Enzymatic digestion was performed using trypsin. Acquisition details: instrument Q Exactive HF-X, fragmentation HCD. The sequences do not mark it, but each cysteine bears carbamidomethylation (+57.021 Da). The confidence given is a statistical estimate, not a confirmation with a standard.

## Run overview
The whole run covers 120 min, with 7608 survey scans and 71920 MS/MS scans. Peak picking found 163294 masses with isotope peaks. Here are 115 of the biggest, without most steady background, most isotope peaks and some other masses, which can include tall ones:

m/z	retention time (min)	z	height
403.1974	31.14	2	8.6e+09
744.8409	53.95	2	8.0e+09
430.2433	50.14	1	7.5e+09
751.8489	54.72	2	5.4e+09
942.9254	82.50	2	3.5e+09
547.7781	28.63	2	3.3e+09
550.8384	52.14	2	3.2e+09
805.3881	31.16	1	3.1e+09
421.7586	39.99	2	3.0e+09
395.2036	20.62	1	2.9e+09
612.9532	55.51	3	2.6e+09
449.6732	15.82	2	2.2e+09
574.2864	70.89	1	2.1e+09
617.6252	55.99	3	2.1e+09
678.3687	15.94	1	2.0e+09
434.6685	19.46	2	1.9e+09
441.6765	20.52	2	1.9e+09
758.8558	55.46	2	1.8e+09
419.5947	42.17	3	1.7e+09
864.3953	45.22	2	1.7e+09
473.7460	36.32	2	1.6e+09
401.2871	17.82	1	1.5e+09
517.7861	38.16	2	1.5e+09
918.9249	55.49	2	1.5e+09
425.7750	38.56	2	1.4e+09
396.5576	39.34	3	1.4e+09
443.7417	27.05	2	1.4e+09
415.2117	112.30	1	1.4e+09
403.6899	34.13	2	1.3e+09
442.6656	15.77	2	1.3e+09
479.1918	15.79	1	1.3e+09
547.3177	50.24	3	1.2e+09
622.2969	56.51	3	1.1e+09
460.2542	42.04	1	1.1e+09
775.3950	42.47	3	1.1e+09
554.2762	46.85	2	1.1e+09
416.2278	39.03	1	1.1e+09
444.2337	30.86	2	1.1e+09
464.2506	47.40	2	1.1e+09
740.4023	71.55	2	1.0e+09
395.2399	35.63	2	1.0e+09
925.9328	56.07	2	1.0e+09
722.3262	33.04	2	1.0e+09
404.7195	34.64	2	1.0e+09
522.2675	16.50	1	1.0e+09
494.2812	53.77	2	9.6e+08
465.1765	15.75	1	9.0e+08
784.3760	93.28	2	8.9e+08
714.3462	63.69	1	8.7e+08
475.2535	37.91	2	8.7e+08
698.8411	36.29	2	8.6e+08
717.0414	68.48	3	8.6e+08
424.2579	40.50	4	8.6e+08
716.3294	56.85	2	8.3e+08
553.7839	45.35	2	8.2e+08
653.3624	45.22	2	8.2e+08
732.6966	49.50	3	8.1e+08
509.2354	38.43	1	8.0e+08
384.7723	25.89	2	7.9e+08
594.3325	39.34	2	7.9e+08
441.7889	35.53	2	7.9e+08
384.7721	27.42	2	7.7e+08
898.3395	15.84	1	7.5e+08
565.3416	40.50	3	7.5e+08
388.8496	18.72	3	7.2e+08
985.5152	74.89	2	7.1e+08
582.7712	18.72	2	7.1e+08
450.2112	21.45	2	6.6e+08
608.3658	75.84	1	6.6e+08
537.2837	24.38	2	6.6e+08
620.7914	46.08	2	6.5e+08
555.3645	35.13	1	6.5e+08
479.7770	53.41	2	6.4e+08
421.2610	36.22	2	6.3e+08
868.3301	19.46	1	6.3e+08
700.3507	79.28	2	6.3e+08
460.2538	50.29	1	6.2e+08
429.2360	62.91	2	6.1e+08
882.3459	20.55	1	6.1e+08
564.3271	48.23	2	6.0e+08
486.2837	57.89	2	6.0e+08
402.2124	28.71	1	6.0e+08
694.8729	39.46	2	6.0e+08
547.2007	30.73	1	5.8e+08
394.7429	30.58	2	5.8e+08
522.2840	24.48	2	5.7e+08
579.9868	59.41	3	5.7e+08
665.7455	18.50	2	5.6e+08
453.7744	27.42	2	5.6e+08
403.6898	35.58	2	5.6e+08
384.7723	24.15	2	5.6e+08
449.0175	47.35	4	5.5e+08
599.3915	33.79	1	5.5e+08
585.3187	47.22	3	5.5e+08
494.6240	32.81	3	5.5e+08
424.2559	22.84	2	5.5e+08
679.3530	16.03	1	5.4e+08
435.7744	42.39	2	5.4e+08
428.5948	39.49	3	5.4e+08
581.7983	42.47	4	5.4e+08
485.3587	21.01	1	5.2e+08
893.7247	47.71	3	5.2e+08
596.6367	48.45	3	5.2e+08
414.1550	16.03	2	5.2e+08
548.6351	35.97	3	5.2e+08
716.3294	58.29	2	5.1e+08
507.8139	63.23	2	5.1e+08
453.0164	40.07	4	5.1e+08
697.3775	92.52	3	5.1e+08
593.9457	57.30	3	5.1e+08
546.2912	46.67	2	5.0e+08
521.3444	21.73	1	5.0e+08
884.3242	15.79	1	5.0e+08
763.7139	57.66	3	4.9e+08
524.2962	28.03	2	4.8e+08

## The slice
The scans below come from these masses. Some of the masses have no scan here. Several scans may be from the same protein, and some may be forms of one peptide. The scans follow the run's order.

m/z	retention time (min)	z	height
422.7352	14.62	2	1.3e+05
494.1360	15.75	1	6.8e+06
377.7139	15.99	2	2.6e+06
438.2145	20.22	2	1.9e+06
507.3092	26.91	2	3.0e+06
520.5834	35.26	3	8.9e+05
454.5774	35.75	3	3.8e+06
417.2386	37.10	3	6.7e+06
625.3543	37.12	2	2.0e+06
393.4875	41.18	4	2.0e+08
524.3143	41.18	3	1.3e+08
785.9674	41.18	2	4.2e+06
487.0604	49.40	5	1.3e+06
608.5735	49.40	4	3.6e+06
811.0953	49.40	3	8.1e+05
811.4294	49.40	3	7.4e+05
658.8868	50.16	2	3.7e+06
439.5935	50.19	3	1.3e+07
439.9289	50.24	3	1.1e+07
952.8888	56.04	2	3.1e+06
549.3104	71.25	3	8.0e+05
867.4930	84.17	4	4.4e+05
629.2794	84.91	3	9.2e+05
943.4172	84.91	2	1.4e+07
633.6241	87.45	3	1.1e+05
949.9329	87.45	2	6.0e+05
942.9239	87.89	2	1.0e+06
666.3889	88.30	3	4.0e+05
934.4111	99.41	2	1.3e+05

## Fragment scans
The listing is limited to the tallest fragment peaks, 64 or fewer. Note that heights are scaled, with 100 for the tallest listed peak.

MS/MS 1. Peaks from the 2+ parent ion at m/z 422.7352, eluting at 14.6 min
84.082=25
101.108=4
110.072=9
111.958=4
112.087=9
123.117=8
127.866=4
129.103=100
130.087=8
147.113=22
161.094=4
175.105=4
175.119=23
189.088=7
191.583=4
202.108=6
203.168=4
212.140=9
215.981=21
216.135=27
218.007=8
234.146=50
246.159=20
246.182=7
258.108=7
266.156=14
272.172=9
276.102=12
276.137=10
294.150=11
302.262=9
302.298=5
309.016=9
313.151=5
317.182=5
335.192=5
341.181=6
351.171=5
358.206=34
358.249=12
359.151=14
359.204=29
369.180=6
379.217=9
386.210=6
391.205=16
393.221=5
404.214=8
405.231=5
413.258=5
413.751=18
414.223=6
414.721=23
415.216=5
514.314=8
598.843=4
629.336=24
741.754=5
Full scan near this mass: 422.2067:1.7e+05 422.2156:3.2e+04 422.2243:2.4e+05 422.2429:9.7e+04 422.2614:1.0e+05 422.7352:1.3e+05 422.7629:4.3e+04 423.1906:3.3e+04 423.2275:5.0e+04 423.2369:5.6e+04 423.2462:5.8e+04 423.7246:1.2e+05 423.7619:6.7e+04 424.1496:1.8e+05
Ranking:
#1 SKDKNPR 90%
Fragment annotation: {"immonium K-NH3": 84.082, "immonium K": 101.108, "immonium R-NH3": 112.087, "y1": 175.119, "b2": 216.135, "y2": 272.172, "b3-H2O": 313.151, "y6²⁺": 379.217, "parent-NH3²⁺": 414.223, "y4": 514.314, "y5": 629.336}

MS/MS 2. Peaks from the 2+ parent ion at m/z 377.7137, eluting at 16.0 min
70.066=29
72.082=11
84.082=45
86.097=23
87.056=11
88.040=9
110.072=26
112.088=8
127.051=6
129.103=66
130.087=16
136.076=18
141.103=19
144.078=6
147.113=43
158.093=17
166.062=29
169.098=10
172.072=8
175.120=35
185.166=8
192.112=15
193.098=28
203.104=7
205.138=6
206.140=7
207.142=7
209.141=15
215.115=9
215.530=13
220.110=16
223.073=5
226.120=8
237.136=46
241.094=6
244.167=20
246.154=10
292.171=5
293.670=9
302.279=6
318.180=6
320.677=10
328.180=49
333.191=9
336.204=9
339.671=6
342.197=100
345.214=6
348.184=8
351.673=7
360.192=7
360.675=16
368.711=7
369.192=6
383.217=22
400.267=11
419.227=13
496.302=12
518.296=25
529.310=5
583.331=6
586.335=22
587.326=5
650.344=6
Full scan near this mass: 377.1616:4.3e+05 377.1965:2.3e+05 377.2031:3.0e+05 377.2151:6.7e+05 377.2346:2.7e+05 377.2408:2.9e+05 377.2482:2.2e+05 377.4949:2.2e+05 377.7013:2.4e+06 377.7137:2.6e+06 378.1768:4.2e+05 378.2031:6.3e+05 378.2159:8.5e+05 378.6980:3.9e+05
Ranking:
#1 VHVTGNK 98%
Fragment annotation: {"immonium V": 72.082, "immonium K-NH3": 84.082, "immonium N": 87.056, "immonium H": 110.072, "y1-H2O": 129.103, "y1-NH3": 130.087, "y1": 147.113, "a2": 209.141, "b2": 237.136, "y3": 318.180, "y6²⁺": 328.180, "b3": 336.204, "parent-H2O²⁺": 368.711, "y4": 419.227, "y5": 518.296}

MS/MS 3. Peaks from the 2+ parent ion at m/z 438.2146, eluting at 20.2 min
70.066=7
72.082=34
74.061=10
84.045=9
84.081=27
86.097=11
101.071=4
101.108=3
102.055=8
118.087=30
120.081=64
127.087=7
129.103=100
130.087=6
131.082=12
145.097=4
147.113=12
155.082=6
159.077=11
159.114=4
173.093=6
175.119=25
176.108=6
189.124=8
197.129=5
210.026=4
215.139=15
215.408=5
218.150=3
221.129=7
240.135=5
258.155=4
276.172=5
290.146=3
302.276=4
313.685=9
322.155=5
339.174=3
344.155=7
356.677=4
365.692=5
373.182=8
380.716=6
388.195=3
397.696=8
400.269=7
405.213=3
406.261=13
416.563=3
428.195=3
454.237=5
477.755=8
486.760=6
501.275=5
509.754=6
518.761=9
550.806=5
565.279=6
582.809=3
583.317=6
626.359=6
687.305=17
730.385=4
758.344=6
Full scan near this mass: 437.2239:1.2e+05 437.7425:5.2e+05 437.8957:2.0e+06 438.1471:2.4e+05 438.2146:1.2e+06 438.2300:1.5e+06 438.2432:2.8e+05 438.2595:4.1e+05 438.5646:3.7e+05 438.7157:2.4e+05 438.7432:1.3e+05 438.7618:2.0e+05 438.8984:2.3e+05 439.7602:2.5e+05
Ranking: not identified

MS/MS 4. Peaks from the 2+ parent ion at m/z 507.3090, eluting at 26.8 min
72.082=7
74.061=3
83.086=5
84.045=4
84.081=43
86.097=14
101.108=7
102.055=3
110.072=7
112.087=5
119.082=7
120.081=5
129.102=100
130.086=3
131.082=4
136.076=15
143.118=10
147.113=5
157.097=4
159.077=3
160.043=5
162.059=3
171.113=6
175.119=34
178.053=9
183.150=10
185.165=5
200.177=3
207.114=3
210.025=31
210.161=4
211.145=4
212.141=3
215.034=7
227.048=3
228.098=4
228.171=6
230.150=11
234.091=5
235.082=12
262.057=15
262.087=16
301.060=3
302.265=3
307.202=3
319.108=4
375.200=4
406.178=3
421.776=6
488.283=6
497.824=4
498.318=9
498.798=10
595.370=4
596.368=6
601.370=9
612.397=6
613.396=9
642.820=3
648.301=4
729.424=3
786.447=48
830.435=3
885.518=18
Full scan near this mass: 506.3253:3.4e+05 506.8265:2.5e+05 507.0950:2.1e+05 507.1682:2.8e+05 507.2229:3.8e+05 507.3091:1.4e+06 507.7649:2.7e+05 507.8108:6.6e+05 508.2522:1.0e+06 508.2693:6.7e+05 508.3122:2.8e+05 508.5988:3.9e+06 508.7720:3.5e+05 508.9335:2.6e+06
Ranking:
#1 KVGQLIAER 99%
Fragment annotation: {"immonium V": 72.082, "immonium E-H2O": 84.045, "immonium K-NH3": 84.081, "immonium L/I": 86.097, "a1": 101.108, "immonium E": 102.055, "immonium R-NH3": 112.087, "y1": 175.119, "a2": 200.177, "b2-H2O": 210.161, "b2-NH3": 211.145, "b2": 228.171, "y3": 375.200, "y4": 488.283, "parent-NH3²⁺": 498.798, "y5": 601.370, "y6": 729.424, "y7": 786.447, "y8": 885.518}

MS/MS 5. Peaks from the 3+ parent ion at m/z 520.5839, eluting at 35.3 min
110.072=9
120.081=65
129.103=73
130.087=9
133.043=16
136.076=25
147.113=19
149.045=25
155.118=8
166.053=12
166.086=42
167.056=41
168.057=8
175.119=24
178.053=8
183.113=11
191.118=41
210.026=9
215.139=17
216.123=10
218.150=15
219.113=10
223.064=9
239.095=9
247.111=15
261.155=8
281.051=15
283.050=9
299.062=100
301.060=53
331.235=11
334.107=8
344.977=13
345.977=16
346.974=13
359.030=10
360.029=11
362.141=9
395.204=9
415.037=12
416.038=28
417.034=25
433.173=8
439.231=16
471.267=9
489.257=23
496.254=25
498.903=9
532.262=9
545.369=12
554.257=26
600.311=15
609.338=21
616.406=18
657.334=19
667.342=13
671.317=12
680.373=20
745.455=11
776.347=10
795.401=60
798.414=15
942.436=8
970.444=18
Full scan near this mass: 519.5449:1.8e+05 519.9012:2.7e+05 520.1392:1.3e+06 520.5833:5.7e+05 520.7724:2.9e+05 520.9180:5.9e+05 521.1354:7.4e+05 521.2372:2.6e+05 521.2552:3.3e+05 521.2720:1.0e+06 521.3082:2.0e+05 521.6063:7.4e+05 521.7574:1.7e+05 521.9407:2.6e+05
Ranking:
#1 AFNEKSSELDYTR 99%
Fragment annotation: {"immonium F": 120.081, "immonium Y": 136.076, "y1": 175.119, "a2": 191.118, "b2": 219.113, "y3": 439.231, "y4": 554.257, "y5": 667.342, "y11²⁺": 671.317, "y8": 970.444}
Looks chimeric with: VM(+15.99)DAITGYR, charge 2, m/z 521.26; its peaks: b2 247.111, y3 395.204, b4 433.173, y4 496.254, y5 609.338, y6 680.373, y7 795.401, y8 942.436

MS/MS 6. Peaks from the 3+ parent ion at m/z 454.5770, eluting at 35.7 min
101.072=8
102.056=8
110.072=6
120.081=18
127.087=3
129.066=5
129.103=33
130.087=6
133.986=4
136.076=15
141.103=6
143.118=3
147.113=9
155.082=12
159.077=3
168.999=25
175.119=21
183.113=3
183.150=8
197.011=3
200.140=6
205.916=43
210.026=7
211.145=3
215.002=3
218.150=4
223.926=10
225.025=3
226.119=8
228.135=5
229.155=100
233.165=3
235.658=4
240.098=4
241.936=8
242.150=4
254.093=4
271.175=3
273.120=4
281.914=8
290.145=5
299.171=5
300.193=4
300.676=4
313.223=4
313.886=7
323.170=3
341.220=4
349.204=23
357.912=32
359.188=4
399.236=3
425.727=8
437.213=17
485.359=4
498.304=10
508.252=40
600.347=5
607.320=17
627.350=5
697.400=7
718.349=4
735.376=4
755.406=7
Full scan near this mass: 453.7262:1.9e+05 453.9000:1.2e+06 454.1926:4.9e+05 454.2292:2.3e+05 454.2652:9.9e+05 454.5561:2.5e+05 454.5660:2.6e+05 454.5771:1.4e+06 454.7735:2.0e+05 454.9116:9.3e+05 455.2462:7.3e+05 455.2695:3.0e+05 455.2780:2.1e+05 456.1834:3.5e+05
Ranking:
#1 AKAAGVT(+27.99)QVAFDR 65%
#2 (+27.99)-AKAAGVTQVAFDR 15%
#3 other 20%
Fragment annotation, taking the likeliest candidate: {"immonium Q": 101.072, "immonium F": 120.081, "b3-H2O²⁺": 127.087, "y1": 175.119, "b2-NH3": 183.113, "b2": 200.140, "int. AGV": 228.135, "b3": 271.175, "y2-NH3": 273.120, "y2": 290.145, "int. QVA": 299.171, "y6-H2O²⁺": 359.188, "b5": 399.236, "y3": 437.213, "b6": 498.304, "y4": 508.252, "y5": 607.320, "b7": 627.350, "y6-NH3": 718.349, "y6": 735.376, "b8": 755.406}

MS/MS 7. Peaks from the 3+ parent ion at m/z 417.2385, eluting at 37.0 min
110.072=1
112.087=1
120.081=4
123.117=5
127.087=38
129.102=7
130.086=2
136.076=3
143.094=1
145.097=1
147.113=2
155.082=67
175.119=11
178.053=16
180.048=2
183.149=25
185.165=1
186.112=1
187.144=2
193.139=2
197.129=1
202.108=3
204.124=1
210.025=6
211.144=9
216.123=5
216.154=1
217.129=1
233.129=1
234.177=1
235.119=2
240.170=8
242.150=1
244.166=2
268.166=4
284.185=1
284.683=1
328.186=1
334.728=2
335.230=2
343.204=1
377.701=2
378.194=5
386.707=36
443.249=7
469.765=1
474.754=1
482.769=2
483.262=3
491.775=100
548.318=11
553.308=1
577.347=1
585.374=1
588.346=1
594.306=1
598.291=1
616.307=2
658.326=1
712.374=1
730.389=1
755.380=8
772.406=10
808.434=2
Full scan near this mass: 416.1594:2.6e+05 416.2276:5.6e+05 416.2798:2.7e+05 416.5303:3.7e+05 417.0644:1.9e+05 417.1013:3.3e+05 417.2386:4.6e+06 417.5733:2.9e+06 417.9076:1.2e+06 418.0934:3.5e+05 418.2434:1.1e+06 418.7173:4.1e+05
Ranking:
#1 GPIPLPTNRER 99%
Fragment annotation: {"immonium R-NH3": 112.087, "a2": 127.087, "b2": 155.082, "y1": 175.119, "int. PI-CO": 183.149, "int. PI": 211.144, "a3": 240.170, "b3": 268.166, "y8³⁺": 328.186, "y6-H2O²⁺": 377.701, "y6-NH3²⁺": 378.194, "y6²⁺": 386.707, "y7²⁺": 443.249, "y8-H2O²⁺": 482.769, "y8-NH3²⁺": 483.262, "y8²⁺": 491.775, "y9²⁺": 548.318, "int. PTNRE": 598.291, "y5-NH3": 658.326, "y6-NH3": 755.380, "y6": 772.406}

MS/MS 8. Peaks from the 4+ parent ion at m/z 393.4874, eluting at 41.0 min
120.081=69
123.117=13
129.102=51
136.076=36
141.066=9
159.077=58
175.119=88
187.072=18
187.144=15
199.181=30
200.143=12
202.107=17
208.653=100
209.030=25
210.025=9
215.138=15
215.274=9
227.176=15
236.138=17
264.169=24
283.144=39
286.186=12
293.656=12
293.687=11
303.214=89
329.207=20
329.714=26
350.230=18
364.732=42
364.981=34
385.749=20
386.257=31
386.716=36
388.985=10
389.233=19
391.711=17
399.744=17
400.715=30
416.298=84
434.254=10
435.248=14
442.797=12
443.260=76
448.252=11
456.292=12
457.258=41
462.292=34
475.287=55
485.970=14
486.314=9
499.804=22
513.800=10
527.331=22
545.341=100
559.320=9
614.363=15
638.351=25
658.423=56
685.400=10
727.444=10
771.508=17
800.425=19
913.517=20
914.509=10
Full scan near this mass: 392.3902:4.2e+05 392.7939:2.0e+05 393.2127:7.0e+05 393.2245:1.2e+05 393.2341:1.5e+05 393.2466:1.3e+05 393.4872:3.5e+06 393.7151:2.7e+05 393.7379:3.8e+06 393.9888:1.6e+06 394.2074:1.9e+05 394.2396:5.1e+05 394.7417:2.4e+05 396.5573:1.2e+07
Ranking:
#1 DAKRDTLLLELKR 99%
Fragment annotation: {"a2": 159.077, "y1": 175.119, "b2": 187.072, "int. TL-CO": 187.144, "int. LL-CO": 199.181, "y3²⁺": 208.653, "int. TL": 215.138, "int. LL": 227.176, "b4²⁺": 236.138, "y4-H2O²⁺": 264.169, "y2-NH3": 286.186, "y2": 303.214, "y5²⁺": 329.714, "y12⁴⁺": 364.732, "y12⁴⁺ iso1": 364.981, "y6²⁺": 386.257, "parent-H2O⁴⁺": 388.985, "parent-NH3⁴⁺": 389.233, "b7-H2O²⁺": 391.711, "b7²⁺": 400.715, "y3": 416.298, "y7²⁺": 442.797, "b8-H2O²⁺": 448.252, "b8²⁺": 457.258, "y11³⁺": 462.292, "y12³⁺": 485.970, "b9²⁺": 513.800, "y4-H2O": 527.331, "y4": 545.341, "y5": 658.423, "y6": 771.508, "b7": 800.425, "b8": 913.517}

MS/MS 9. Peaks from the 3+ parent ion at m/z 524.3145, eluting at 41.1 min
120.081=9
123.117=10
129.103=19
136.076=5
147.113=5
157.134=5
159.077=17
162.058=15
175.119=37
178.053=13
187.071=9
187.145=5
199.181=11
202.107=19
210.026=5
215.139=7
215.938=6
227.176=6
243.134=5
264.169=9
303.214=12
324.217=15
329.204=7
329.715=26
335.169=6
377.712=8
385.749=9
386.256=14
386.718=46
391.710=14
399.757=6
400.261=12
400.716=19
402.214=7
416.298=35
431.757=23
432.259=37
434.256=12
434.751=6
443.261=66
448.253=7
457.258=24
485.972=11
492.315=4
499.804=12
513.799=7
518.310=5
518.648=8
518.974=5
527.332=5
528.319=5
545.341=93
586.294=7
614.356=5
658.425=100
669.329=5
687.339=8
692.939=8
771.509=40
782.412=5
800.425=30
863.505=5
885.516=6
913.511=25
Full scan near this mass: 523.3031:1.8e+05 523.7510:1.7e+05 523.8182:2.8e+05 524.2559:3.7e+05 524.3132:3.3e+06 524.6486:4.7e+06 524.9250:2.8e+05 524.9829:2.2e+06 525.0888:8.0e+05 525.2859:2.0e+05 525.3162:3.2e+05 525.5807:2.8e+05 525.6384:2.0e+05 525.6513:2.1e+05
The same neutral mass as scan 8, in a different charge state and at about the same time. Recurring here: scan 8's y2, y3, y4, y5, y5²⁺, y6, y6²⁺ and y12³⁺.
Ranking:
#1 DAKRDTLLLELKR 99%
Fragment annotation: {"a2": 159.077, "y1": 175.119, "b2": 187.071, "int. TL-CO": 187.145, "int. LL-CO": 199.181, "int. TL": 215.139, "int. LL": 227.176, "int. LE": 243.134, "y4-H2O²⁺": 264.169, "y2": 303.214, "y5²⁺": 329.715, "b6-H2O²⁺": 335.169, "y6²⁺": 386.256, "b7-H2O²⁺": 391.710, "b7²⁺": 400.716, "y3": 416.298, "b8-H2O²⁺": 448.253, "b8²⁺": 457.258, "y12³⁺": 485.972, "b9²⁺": 513.799, "parent-H2O³⁺": 518.310, "parent-H2O³⁺ iso1": 518.648, "y4-H2O": 527.332, "y4-NH3": 528.319, "y4": 545.341, "b5": 586.294, "y5": 658.425, "b6-H2O": 669.329, "b6": 687.339, "y11²⁺": 692.939, "y6": 771.509, "b7-H2O": 782.412, "b7": 800.425, "a8": 885.516, "b8": 913.511}

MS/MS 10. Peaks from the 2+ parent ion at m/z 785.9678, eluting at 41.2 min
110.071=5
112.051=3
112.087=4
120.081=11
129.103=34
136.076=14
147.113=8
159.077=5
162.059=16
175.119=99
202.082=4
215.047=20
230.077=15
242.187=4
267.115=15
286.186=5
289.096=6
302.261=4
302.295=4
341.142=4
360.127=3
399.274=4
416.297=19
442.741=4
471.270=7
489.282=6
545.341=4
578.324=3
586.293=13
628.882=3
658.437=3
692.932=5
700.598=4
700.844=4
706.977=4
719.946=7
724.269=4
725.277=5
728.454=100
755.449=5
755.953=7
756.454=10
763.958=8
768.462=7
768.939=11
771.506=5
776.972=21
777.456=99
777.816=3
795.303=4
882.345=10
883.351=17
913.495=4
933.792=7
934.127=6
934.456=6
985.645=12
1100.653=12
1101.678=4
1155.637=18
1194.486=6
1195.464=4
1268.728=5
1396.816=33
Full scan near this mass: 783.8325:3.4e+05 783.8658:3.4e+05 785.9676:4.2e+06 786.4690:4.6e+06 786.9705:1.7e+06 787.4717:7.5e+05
Same neutral mass as scan 8, in a different charge state and at about the same time. Shared peaks include that scan's y1, y3, y4, y5 and y6.
Ranking:
#1 DAKRDTLLLELKR 99%
Fragment annotation: {"immonium R-NH3": 112.087, "a2": 159.077, "y1": 175.119, "int. LK": 242.187, "y2-NH3": 286.186, "y3-NH3": 399.274, "y3": 416.297, "b4": 471.270, "y4": 545.341, "b10²⁺": 578.324, "b5": 586.293, "y10²⁺": 628.882, "y5": 658.437, "y11²⁺": 692.932, "y12-NH3²⁺": 719.946, "y12²⁺": 728.454, "y6": 771.506, "parent-H2O²⁺": 776.972, "parent-NH3²⁺": 777.456, "b8": 913.495, "y8": 985.645, "y9": 1100.653, "b10": 1155.637, "b11": 1268.728, "b12": 1396.816}

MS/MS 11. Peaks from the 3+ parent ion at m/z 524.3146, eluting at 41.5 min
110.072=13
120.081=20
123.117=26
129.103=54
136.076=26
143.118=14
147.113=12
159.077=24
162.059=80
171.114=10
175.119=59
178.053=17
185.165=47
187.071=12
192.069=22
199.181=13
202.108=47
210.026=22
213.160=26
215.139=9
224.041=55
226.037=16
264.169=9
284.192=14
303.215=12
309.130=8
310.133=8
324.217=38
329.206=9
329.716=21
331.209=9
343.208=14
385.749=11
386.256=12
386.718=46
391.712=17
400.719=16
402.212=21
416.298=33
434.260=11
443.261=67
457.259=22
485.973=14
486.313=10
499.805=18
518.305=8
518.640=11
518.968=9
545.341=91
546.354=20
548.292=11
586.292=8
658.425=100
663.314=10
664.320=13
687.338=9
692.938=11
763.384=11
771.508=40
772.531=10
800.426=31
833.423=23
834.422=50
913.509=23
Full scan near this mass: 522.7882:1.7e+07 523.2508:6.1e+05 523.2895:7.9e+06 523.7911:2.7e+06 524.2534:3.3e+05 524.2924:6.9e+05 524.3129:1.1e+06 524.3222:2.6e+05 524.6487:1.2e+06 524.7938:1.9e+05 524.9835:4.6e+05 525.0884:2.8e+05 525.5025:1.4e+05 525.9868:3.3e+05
The same precursor as scan 9 and at about the same time. The peaks in common include that scan's y3, y4, y5, y5²⁺, y6, y6²⁺, y11²⁺ and y12³⁺.
Ranking:
#1 DAKRDTLLLELKR 99%
Fragment annotation: {"a2": 159.077, "y1": 175.119, "b2": 187.071, "y4-H2O²⁺": 264.169, "y2": 303.215, "y5²⁺": 329.716, "y6²⁺": 386.256, "b7-H2O²⁺": 391.712, "b7²⁺": 400.719, "y3": 416.298, "b8²⁺": 457.259, "y12³⁺": 485.973, "parent-H2O³⁺": 518.305, "parent-NH3³⁺": 518.640, "y4": 545.341, "b5": 586.292, "y5": 658.425, "b6": 687.338, "y11²⁺": 692.938, "y6": 771.508, "b7": 800.426, "b8": 913.509}

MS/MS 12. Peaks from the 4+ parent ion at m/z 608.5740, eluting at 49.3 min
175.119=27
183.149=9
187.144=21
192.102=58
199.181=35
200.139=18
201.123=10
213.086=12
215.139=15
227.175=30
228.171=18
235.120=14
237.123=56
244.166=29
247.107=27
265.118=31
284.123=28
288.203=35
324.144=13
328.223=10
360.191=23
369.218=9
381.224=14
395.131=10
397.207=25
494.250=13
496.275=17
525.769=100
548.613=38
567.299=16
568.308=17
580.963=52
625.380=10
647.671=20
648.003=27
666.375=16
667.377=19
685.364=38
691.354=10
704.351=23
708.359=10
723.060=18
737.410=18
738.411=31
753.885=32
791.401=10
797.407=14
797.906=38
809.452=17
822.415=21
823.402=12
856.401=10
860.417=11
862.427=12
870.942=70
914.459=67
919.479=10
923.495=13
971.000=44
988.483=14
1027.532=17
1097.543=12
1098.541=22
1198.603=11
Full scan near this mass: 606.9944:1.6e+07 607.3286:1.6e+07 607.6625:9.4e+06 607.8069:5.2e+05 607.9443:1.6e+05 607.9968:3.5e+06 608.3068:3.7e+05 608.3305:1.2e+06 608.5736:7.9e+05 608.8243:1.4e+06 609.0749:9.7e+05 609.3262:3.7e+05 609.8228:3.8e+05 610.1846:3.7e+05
Ranking:
#1 YTILISPHVNKDARDQYEIR 99%
Fragment annotation: {"y1": 175.119, "int. TI-CO": 187.144, "int. IL-CO": 199.181, "int. IS": 201.123, "int. TI": 215.139, "int. IL": 227.175, "int. PH": 235.120, "a2": 237.123, "b2-H2O": 247.107, "b2": 265.118, "y2": 288.203, "int. TIL": 328.223, "b3-H2O": 360.191, "y8²⁺": 525.769, "y13³⁺": 548.613, "y14³⁺": 580.963, "y16³⁺": 647.671, "y16³⁺ iso1": 648.003, "y17³⁺": 685.364, "int. PHVNKD": 691.354, "y11²⁺": 704.351, "y18³⁺": 723.060, "y12²⁺": 753.885, "y13²⁺": 822.415, "y6": 823.402, "y14-NH3²⁺": 862.427, "y14²⁺": 870.942, "y15²⁺": 914.459, "y16²⁺": 971.000, "y17²⁺": 1027.532}

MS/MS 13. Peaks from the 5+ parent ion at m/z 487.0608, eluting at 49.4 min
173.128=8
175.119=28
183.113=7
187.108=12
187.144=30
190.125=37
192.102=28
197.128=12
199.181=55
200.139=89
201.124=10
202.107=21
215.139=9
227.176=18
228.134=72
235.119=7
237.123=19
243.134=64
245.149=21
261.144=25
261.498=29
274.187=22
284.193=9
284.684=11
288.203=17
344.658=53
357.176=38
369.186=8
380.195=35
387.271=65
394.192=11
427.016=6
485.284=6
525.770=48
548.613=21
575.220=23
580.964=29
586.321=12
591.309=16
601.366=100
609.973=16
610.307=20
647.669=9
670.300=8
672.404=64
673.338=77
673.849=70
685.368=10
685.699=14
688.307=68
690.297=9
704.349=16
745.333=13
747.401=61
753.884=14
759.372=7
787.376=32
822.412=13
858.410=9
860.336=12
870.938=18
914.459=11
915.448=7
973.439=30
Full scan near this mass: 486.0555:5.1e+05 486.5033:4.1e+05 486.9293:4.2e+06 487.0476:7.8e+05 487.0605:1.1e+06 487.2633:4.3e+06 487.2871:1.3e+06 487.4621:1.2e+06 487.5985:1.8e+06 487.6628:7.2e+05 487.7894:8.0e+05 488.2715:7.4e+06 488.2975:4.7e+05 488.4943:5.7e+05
Same neutral mass as scan 12, in a different charge state and at about the same time. Recurring here: scan 12's y12²⁺, y13²⁺, y13³⁺, y14²⁺, y14³⁺, y15²⁺, y16³⁺ and y17³⁺.
Ranking:
#1 YTILISPHVNKDARDQYEIR 99%
Fragment annotation: {"y1": 175.119, "a2": 237.123, "y2": 288.203, "y8²⁺": 525.770, "y13³⁺": 548.613, "y14³⁺": 580.964, "y15³⁺": 609.973, "y15³⁺ iso1": 610.307, "y16³⁺": 647.669, "y17³⁺": 685.368, "y17³⁺ iso1": 685.699, "y11²⁺": 704.349, "y12²⁺": 753.884, "y13²⁺": 822.412, "y14²⁺": 870.938, "y15²⁺": 914.459}

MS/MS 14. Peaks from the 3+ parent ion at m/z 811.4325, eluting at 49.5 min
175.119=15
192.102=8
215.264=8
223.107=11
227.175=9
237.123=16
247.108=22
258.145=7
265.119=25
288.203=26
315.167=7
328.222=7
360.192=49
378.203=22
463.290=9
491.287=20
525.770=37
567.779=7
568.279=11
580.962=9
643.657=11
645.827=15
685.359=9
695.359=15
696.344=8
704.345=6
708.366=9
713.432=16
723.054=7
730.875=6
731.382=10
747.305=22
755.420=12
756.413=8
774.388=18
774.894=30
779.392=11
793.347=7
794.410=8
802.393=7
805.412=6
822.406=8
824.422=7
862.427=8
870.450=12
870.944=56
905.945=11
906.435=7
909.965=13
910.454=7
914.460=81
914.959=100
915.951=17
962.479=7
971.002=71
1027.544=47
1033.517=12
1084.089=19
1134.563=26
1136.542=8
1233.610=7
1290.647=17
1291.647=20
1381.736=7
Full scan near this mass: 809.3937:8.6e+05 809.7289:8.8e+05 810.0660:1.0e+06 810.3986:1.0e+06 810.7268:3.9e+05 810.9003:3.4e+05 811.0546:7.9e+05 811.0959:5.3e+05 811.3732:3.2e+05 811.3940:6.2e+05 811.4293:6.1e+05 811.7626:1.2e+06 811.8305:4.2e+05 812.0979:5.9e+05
Ranking:
#1 YTILISPHVNKDARDQYEIR via the M+1 peak 99%
Fragment annotation: {"y1": 175.119, "int. IL": 227.175, "a2": 237.123, "b2-H2O": 247.108, "b2": 265.119, "y2": 288.203, "int. KDA": 315.167, "int. TIL": 328.222, "b3-H2O": 360.192, "b3": 378.203, "a4": 463.290, "b4": 491.287, "y8²⁺": 525.770, "y5": 708.366, "y18³⁺": 723.054, "y14-NH3²⁺": 862.427, "y14²⁺": 870.944, "y15-NH3²⁺": 905.945, "y15²⁺": 914.460, "y15²⁺ iso1": 914.959, "y16²⁺": 971.002, "y17²⁺": 1027.544, "y18²⁺": 1084.089, "b12": 1381.736}

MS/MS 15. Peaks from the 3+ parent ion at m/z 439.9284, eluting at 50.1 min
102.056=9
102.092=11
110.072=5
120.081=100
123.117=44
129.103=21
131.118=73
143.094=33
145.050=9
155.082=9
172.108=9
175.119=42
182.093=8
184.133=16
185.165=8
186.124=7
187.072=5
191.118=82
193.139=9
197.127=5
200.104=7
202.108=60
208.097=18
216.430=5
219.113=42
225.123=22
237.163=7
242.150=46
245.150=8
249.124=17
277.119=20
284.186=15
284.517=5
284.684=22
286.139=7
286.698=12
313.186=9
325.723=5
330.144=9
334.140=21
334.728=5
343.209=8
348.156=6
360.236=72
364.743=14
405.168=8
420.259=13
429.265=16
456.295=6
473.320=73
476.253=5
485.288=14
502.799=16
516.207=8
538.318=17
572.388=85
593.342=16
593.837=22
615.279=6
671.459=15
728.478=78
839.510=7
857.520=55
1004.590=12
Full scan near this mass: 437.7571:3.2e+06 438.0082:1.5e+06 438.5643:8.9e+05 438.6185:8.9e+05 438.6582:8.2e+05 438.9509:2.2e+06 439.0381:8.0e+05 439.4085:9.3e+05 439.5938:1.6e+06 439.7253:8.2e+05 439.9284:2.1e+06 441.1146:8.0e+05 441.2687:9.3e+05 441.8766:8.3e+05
Ranking:
#1 LQAFEGVVIGKR via the M+1 peak 99%
Fragment annotation: {"immonium E": 102.056, "immonium F": 120.081, "y3-NH3²⁺": 172.108, "y1": 175.119, "int. GK": 186.124, "int. EG": 187.072, "int. AF-CO": 191.118, "int. QA": 200.104, "int. AF": 219.113, "b2-NH3": 225.123, "y4²⁺": 237.163, "b2": 242.150, "int. FE-CO": 249.124, "int. FE": 277.119, "int. EGV": 286.139, "y5²⁺": 286.698, "b3": 313.186, "int. AFE-H2O": 330.144, "int. FEG": 334.140, "y3-NH3": 343.209, "int. AFE": 348.156, "y3": 360.236, "y7²⁺": 364.743, "y8-H2O²⁺": 420.259, "y8²⁺": 429.265, "y4-NH3": 456.295, "y4": 473.320, "y9²⁺": 502.799, "y10²⁺": 538.318, "y5": 572.388, "y11-H2O²⁺": 593.342, "y11-NH3²⁺": 593.837, "y6": 671.459, "y7": 728.478, "y8-H2O": 839.510, "y8": 857.520, "y9": 1004.590}

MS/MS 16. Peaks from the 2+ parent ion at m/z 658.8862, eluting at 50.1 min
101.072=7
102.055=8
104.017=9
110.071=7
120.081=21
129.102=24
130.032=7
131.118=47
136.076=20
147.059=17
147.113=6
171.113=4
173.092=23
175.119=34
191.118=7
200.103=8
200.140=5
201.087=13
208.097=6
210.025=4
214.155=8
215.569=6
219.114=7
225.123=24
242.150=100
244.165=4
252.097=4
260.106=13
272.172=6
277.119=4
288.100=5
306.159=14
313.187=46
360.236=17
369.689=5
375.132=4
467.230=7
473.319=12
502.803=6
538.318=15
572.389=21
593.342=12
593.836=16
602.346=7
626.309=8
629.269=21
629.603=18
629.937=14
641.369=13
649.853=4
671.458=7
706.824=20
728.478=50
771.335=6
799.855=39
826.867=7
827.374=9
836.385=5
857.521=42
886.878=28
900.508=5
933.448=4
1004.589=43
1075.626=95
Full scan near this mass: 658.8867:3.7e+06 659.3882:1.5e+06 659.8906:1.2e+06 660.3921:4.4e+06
Ranking:
#1 LQAFEGVVIGKR 99%
Fragment annotation: {"immonium Q": 101.072, "immonium E": 102.055, "immonium F": 120.081, "int. IG": 171.113, "y1": 175.119, "int. AF-CO": 191.118, "int. QA": 200.103, "a2": 214.155, "int. AF": 219.114, "b2-NH3": 225.123, "b2": 242.150, "int. FE": 277.119, "b3": 313.187, "y3": 360.236, "y4": 473.319, "y9²⁺": 502.803, "y10²⁺": 538.318, "y5": 572.389, "y11-H2O²⁺": 593.342, "y11-NH3²⁺": 593.836, "y11²⁺": 602.346, "y6": 671.458, "y7": 728.478, "y8": 857.521, "y9": 1004.589, "y10": 1075.626}

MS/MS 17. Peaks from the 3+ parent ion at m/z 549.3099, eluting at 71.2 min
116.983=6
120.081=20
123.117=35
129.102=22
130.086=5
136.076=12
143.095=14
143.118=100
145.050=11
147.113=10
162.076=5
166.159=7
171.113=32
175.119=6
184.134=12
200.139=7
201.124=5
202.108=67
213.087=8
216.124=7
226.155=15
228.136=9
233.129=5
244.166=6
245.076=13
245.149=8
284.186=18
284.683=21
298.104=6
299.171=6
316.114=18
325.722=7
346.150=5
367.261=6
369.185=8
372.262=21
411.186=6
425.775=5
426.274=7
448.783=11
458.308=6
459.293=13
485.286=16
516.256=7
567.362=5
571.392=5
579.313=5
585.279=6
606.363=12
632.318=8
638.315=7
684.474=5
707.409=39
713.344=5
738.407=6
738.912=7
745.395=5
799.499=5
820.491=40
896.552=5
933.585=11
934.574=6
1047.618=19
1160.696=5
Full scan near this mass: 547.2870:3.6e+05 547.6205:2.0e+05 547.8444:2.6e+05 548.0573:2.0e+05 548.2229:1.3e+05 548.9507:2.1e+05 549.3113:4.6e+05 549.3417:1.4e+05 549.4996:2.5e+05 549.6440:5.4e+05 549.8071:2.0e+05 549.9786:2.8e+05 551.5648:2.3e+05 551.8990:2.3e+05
Ranking:
#1 AVEDALNILTFSPKK 98%
Fragment annotation: {"immonium F": 120.081, "y1-H2O": 129.102, "y1-NH3": 130.086, "a2": 143.118, "y1": 147.113, "b2": 171.113, "int. LN-CO": 200.139, "int. PK": 226.155, "int. LN": 228.136, "int. ED": 245.076, "int. EDA-H2O": 298.104, "int. ALN": 299.171, "int. EDA": 316.114, "y3": 372.262, "y4": 459.293, "y5": 606.363, "y6": 707.409, "b7": 713.344, "y13²⁺": 738.407, "y13²⁺ iso1": 738.912, "y7": 820.491, "y8": 933.585, "y9": 1047.618, "y10": 1160.696}

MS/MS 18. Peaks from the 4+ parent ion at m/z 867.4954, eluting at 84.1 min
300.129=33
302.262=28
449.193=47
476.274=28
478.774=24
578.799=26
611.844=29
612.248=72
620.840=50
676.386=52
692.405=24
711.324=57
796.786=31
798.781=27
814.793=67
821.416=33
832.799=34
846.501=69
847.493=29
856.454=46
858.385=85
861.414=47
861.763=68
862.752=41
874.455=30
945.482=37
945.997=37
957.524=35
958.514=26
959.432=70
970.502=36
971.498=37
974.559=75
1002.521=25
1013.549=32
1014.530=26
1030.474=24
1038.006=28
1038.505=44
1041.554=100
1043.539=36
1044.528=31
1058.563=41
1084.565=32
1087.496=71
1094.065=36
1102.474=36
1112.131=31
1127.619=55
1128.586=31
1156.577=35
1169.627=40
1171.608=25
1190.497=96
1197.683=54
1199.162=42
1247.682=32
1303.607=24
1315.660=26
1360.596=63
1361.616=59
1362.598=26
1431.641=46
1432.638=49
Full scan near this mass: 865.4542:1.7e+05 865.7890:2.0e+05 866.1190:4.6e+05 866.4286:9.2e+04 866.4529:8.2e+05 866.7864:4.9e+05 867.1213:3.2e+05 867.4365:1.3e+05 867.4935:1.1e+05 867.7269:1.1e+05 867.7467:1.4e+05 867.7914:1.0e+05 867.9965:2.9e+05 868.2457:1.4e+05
Ranking:
#1 LITAIIKPFKLDDVREALADNGVQGITVTEVK 60%
#2 other 40%
Fragment annotation: {"y4": 476.274, "y9-H2O²⁺": 478.774, "y6": 676.386, "b22³⁺": 798.781, "y8": 846.501, "y9-NH3": 957.524, "y9": 974.559, "b20²⁺": 1112.131, "y22²⁺": 1171.608, "b22²⁺": 1197.683}

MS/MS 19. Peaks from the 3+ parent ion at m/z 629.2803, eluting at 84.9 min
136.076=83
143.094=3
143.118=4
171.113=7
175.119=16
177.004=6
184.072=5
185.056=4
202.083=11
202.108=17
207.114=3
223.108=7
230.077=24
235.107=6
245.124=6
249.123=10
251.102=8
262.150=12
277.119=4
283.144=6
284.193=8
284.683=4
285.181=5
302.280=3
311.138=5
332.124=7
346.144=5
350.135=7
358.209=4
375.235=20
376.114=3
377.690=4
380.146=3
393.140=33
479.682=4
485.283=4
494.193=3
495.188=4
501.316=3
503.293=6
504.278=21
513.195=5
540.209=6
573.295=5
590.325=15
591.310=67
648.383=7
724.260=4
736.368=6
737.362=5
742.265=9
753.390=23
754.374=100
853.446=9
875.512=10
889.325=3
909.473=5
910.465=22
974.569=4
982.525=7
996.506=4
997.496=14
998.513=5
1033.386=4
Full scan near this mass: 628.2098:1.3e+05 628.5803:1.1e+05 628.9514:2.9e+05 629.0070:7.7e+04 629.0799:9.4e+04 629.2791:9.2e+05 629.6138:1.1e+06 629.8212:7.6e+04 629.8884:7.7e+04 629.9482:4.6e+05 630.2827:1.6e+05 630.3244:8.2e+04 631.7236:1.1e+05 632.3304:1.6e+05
Ranking:
#1 NDYFSDFSGVYSQ(+0.98)ISR 95%
Fragment annotation: {"immonium Y": 136.076, "y1": 175.119, "a2": 202.083, "int. FS-CO": 207.114, "int. YS-CO": 223.108, "b2": 230.077, "int. FS": 235.107, "y2-NH3": 245.124, "int. YS": 251.102, "y2": 262.150, "int. YF-CO": 283.144, "int. YF": 311.138, "int. FSD-H2O": 332.124, "int. FSD": 350.135, "y3-NH3": 358.209, "y3": 375.235, "b3-NH3": 376.114, "y6²⁺": 377.690, "int. YSQ(+0.98)": 380.146, "b3": 393.140, "y4": 504.278, "int. DYFS": 513.195, "b4": 540.209, "y5-H2O": 573.295, "y5": 591.310, "b6-H2O": 724.260, "y6-H2O": 736.368, "b6": 742.265, "y6": 754.374, "y7": 853.446, "y8": 910.465, "y9": 997.496, "b9": 1033.386}

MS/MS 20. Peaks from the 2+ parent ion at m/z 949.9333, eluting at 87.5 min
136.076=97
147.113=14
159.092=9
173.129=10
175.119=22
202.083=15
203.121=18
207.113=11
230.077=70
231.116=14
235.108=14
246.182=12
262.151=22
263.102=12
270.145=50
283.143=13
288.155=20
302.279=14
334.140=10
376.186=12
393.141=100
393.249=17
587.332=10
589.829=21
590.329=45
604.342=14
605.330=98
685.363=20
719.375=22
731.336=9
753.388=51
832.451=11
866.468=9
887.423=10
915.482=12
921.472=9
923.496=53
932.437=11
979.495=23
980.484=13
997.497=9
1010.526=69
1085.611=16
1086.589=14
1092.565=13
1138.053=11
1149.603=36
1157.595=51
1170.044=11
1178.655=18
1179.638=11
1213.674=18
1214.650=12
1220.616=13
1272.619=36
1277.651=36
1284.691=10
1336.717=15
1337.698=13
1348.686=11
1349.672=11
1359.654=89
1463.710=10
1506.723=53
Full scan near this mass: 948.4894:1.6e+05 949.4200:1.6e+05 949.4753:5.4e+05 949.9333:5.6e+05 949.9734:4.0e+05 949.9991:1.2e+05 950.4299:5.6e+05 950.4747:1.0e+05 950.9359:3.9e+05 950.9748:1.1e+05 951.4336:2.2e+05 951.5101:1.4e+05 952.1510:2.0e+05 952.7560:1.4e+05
Compared with scan 19, this peptide measures about 13.03 Da heavier. Recurring here: scan 19's b2 and b3. Moved by the same mass: that scan's y5 to 604.342, y7 to 866.468, y8 to 923.496, y9 to 1010.526.
Ranking:
#1 NDYFSDFSGVYSQISR(+14.02) 99%
Fragment annotation: {"immonium Y": 136.076, "a2": 202.083, "int. FS-CO": 207.113, "b2": 230.077, "int. FS": 235.108, "int. DF": 263.102, "b3": 393.141, "y5": 604.342, "y7": 866.468, "y8": 923.496, "y9": 1010.526, "y10": 1157.595, "y11": 1272.619, "y12": 1359.654, "y13": 1506.723}

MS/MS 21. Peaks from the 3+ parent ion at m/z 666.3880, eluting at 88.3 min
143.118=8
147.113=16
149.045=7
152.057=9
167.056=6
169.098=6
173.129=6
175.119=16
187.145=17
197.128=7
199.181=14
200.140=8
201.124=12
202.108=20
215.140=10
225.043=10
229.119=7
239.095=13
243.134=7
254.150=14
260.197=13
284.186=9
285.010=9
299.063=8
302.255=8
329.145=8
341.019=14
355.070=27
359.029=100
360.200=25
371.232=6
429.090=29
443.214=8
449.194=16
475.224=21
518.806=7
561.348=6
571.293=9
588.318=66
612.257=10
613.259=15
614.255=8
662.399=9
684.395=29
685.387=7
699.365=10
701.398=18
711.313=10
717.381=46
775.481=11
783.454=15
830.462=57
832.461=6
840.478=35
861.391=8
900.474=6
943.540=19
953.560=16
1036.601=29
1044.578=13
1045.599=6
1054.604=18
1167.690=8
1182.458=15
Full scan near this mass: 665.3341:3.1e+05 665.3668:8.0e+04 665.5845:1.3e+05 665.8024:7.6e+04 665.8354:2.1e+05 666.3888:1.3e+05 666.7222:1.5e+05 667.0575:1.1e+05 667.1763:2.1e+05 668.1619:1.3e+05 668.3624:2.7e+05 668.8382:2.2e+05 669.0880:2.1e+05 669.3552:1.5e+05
Ranking:
#1 KLAEEIVGLTLLEAQELK 99%
Fragment annotation: {"y1": 147.113, "y2": 260.197, "int. EAQ": 329.145, "y3-H2O": 371.232, "int. LAEE": 443.214, "b10-H2O²⁺": 518.806, "b6": 684.395, "y6-H2O": 699.365, "y6": 717.381, "b7": 783.454, "y7": 830.462, "b8": 840.478, "y8": 943.540, "b9": 953.560, "b10-H2O": 1036.601, "y9": 1044.578, "b10": 1054.604, "b11": 1167.690}

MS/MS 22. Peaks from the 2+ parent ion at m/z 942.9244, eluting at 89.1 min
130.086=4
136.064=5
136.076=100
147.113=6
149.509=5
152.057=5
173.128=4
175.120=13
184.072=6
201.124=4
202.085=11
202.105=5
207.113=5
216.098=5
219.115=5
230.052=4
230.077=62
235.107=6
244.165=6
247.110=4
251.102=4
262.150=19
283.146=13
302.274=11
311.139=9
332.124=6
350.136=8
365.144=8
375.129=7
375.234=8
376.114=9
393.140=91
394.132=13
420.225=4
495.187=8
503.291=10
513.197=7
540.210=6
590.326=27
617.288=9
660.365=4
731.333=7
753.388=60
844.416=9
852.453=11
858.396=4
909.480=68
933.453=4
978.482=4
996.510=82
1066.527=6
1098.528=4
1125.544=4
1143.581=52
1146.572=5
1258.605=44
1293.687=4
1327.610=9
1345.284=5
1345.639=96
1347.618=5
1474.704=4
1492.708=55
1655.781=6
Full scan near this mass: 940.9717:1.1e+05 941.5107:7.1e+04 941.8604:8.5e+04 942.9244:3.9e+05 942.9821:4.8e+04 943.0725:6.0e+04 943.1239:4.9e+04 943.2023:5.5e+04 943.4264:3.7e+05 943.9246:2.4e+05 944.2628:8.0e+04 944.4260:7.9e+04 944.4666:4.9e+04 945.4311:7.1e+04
Against scan 19, this peptide measures about 0.98 Da lighter. The peaks in common include scan 19's b2, b3, b4, y1, y2 and y3. Moved by the same mass: that scan's y4 to 503.291, y5 to 590.326, y6 to 753.388, y7 to 852.453, y8 to 909.480.
Ranking:
#1 NDYFSDFSGVYSQISR 99%
Fragment annotation: {"immonium Y": 136.076, "int. IS-CO": 173.128, "y1": 175.120, "int. IS": 201.124, "a2": 202.085, "int. FS-CO": 207.113, "int. SQ": 216.098, "b2": 230.077, "int. FS": 235.107, "int. YS": 251.102, "y2": 262.150, "int. YF-CO": 283.146, "int. YF": 311.139, "int. FSD-H2O": 332.124, "int. FSD": 350.136, "a3": 365.144, "b3-H2O": 375.129, "y3": 375.234, "b3-NH3": 376.114, "b3": 393.140, "y4": 503.291, "int. DYFS": 513.197, "b4": 540.210, "y5": 590.326, "y6": 753.388, "y7": 852.453, "y8": 909.480, "y9": 996.510, "y10": 1143.581, "y11": 1258.605, "y12": 1345.639, "y13-H2O": 1474.704, "y13": 1492.708, "y14": 1655.781}

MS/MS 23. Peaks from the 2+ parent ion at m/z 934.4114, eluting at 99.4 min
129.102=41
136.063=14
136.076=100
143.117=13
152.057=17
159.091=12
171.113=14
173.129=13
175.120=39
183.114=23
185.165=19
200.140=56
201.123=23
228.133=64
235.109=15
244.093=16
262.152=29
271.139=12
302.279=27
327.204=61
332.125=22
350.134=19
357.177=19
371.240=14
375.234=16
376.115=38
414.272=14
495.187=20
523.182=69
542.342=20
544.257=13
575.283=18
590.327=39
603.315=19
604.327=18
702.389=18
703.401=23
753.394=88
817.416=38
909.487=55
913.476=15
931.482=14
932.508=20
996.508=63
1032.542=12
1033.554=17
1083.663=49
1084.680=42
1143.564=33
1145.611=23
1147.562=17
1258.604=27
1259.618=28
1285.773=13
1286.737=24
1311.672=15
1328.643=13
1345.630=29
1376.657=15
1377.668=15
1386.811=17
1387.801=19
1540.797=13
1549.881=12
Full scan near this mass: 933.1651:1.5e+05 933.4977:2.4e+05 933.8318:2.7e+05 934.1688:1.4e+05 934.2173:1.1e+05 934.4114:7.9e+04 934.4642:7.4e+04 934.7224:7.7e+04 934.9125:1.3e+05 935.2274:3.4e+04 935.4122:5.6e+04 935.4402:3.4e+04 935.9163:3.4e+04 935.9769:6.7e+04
Against scan 22, this peptide measures about 17.03 Da lighter. Shared peaks include that scan's y3, y5, y6, y8, y9, y10, y11 and y12. Shifted by that mass: scan 22's b3 to 376.115, b4 to 523.182.
Ranking:
#1 N(-17.03)DYFSDFSGVYSQISR 70%
#2 other 30%
Fragment annotation: {"immonium Y": 136.076, "y1": 175.120, "y2": 262.152, "int. FSD-H2O": 332.125, "int. FSD": 350.134, "y3": 375.234, "b3": 376.115, "a4": 495.187, "b4": 523.182, "y5": 590.327, "y6": 753.394, "y8": 909.487, "y9": 996.508, "y10": 1143.564, "y11": 1258.604, "y11 iso1": 1259.618, "y12": 1345.630}

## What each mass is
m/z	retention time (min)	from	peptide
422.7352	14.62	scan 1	SKDKNPR
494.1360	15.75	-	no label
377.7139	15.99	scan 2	VHVTGNK
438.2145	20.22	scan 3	no label
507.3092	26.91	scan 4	KVGQLIAER
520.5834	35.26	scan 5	AFNEKSSELDYTR
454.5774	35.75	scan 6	AKAAGVT(+27.99)QVAFDR (uncertain)
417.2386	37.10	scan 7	GPIPLPTNRER
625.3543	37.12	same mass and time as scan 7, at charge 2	GPIPLPTNRER
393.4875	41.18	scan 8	DAKRDTLLLELKR
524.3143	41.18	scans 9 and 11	DAKRDTLLLELKR
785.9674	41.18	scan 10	DAKRDTLLLELKR
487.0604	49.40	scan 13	YTILISPHVNKDARDQYEIR
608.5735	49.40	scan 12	YTILISPHVNKDARDQYEIR
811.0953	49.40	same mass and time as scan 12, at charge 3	YTILISPHVNKDARDQYEIR
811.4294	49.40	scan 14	YTILISPHVNKDARDQYEIR via the M+1 peak
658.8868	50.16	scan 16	LQAFEGVVIGKR
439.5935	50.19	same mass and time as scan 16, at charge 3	LQAFEGVVIGKR
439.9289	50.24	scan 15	LQAFEGVVIGKR via the M+1 peak
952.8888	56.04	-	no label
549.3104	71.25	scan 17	AVEDALNILTFSPKK
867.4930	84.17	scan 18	LITAIIKPFKLDDVREALADNGVQGITVTEVK (uncertain)
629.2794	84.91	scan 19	NDYFSDFSGVYSQ(+0.98)ISR
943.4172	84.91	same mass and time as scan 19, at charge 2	NDYFSDFSGVYSQ(+0.98)ISR
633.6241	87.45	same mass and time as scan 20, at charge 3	NDYFSDFSGVYSQISR(+14.02)
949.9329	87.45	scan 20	NDYFSDFSGVYSQISR(+14.02)
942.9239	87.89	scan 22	NDYFSDFSGVYSQISR
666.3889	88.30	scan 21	KLAEEIVGLTLLEAQELK
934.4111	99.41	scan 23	N(-17.03)DYFSDFSGVYSQISR (uncertain)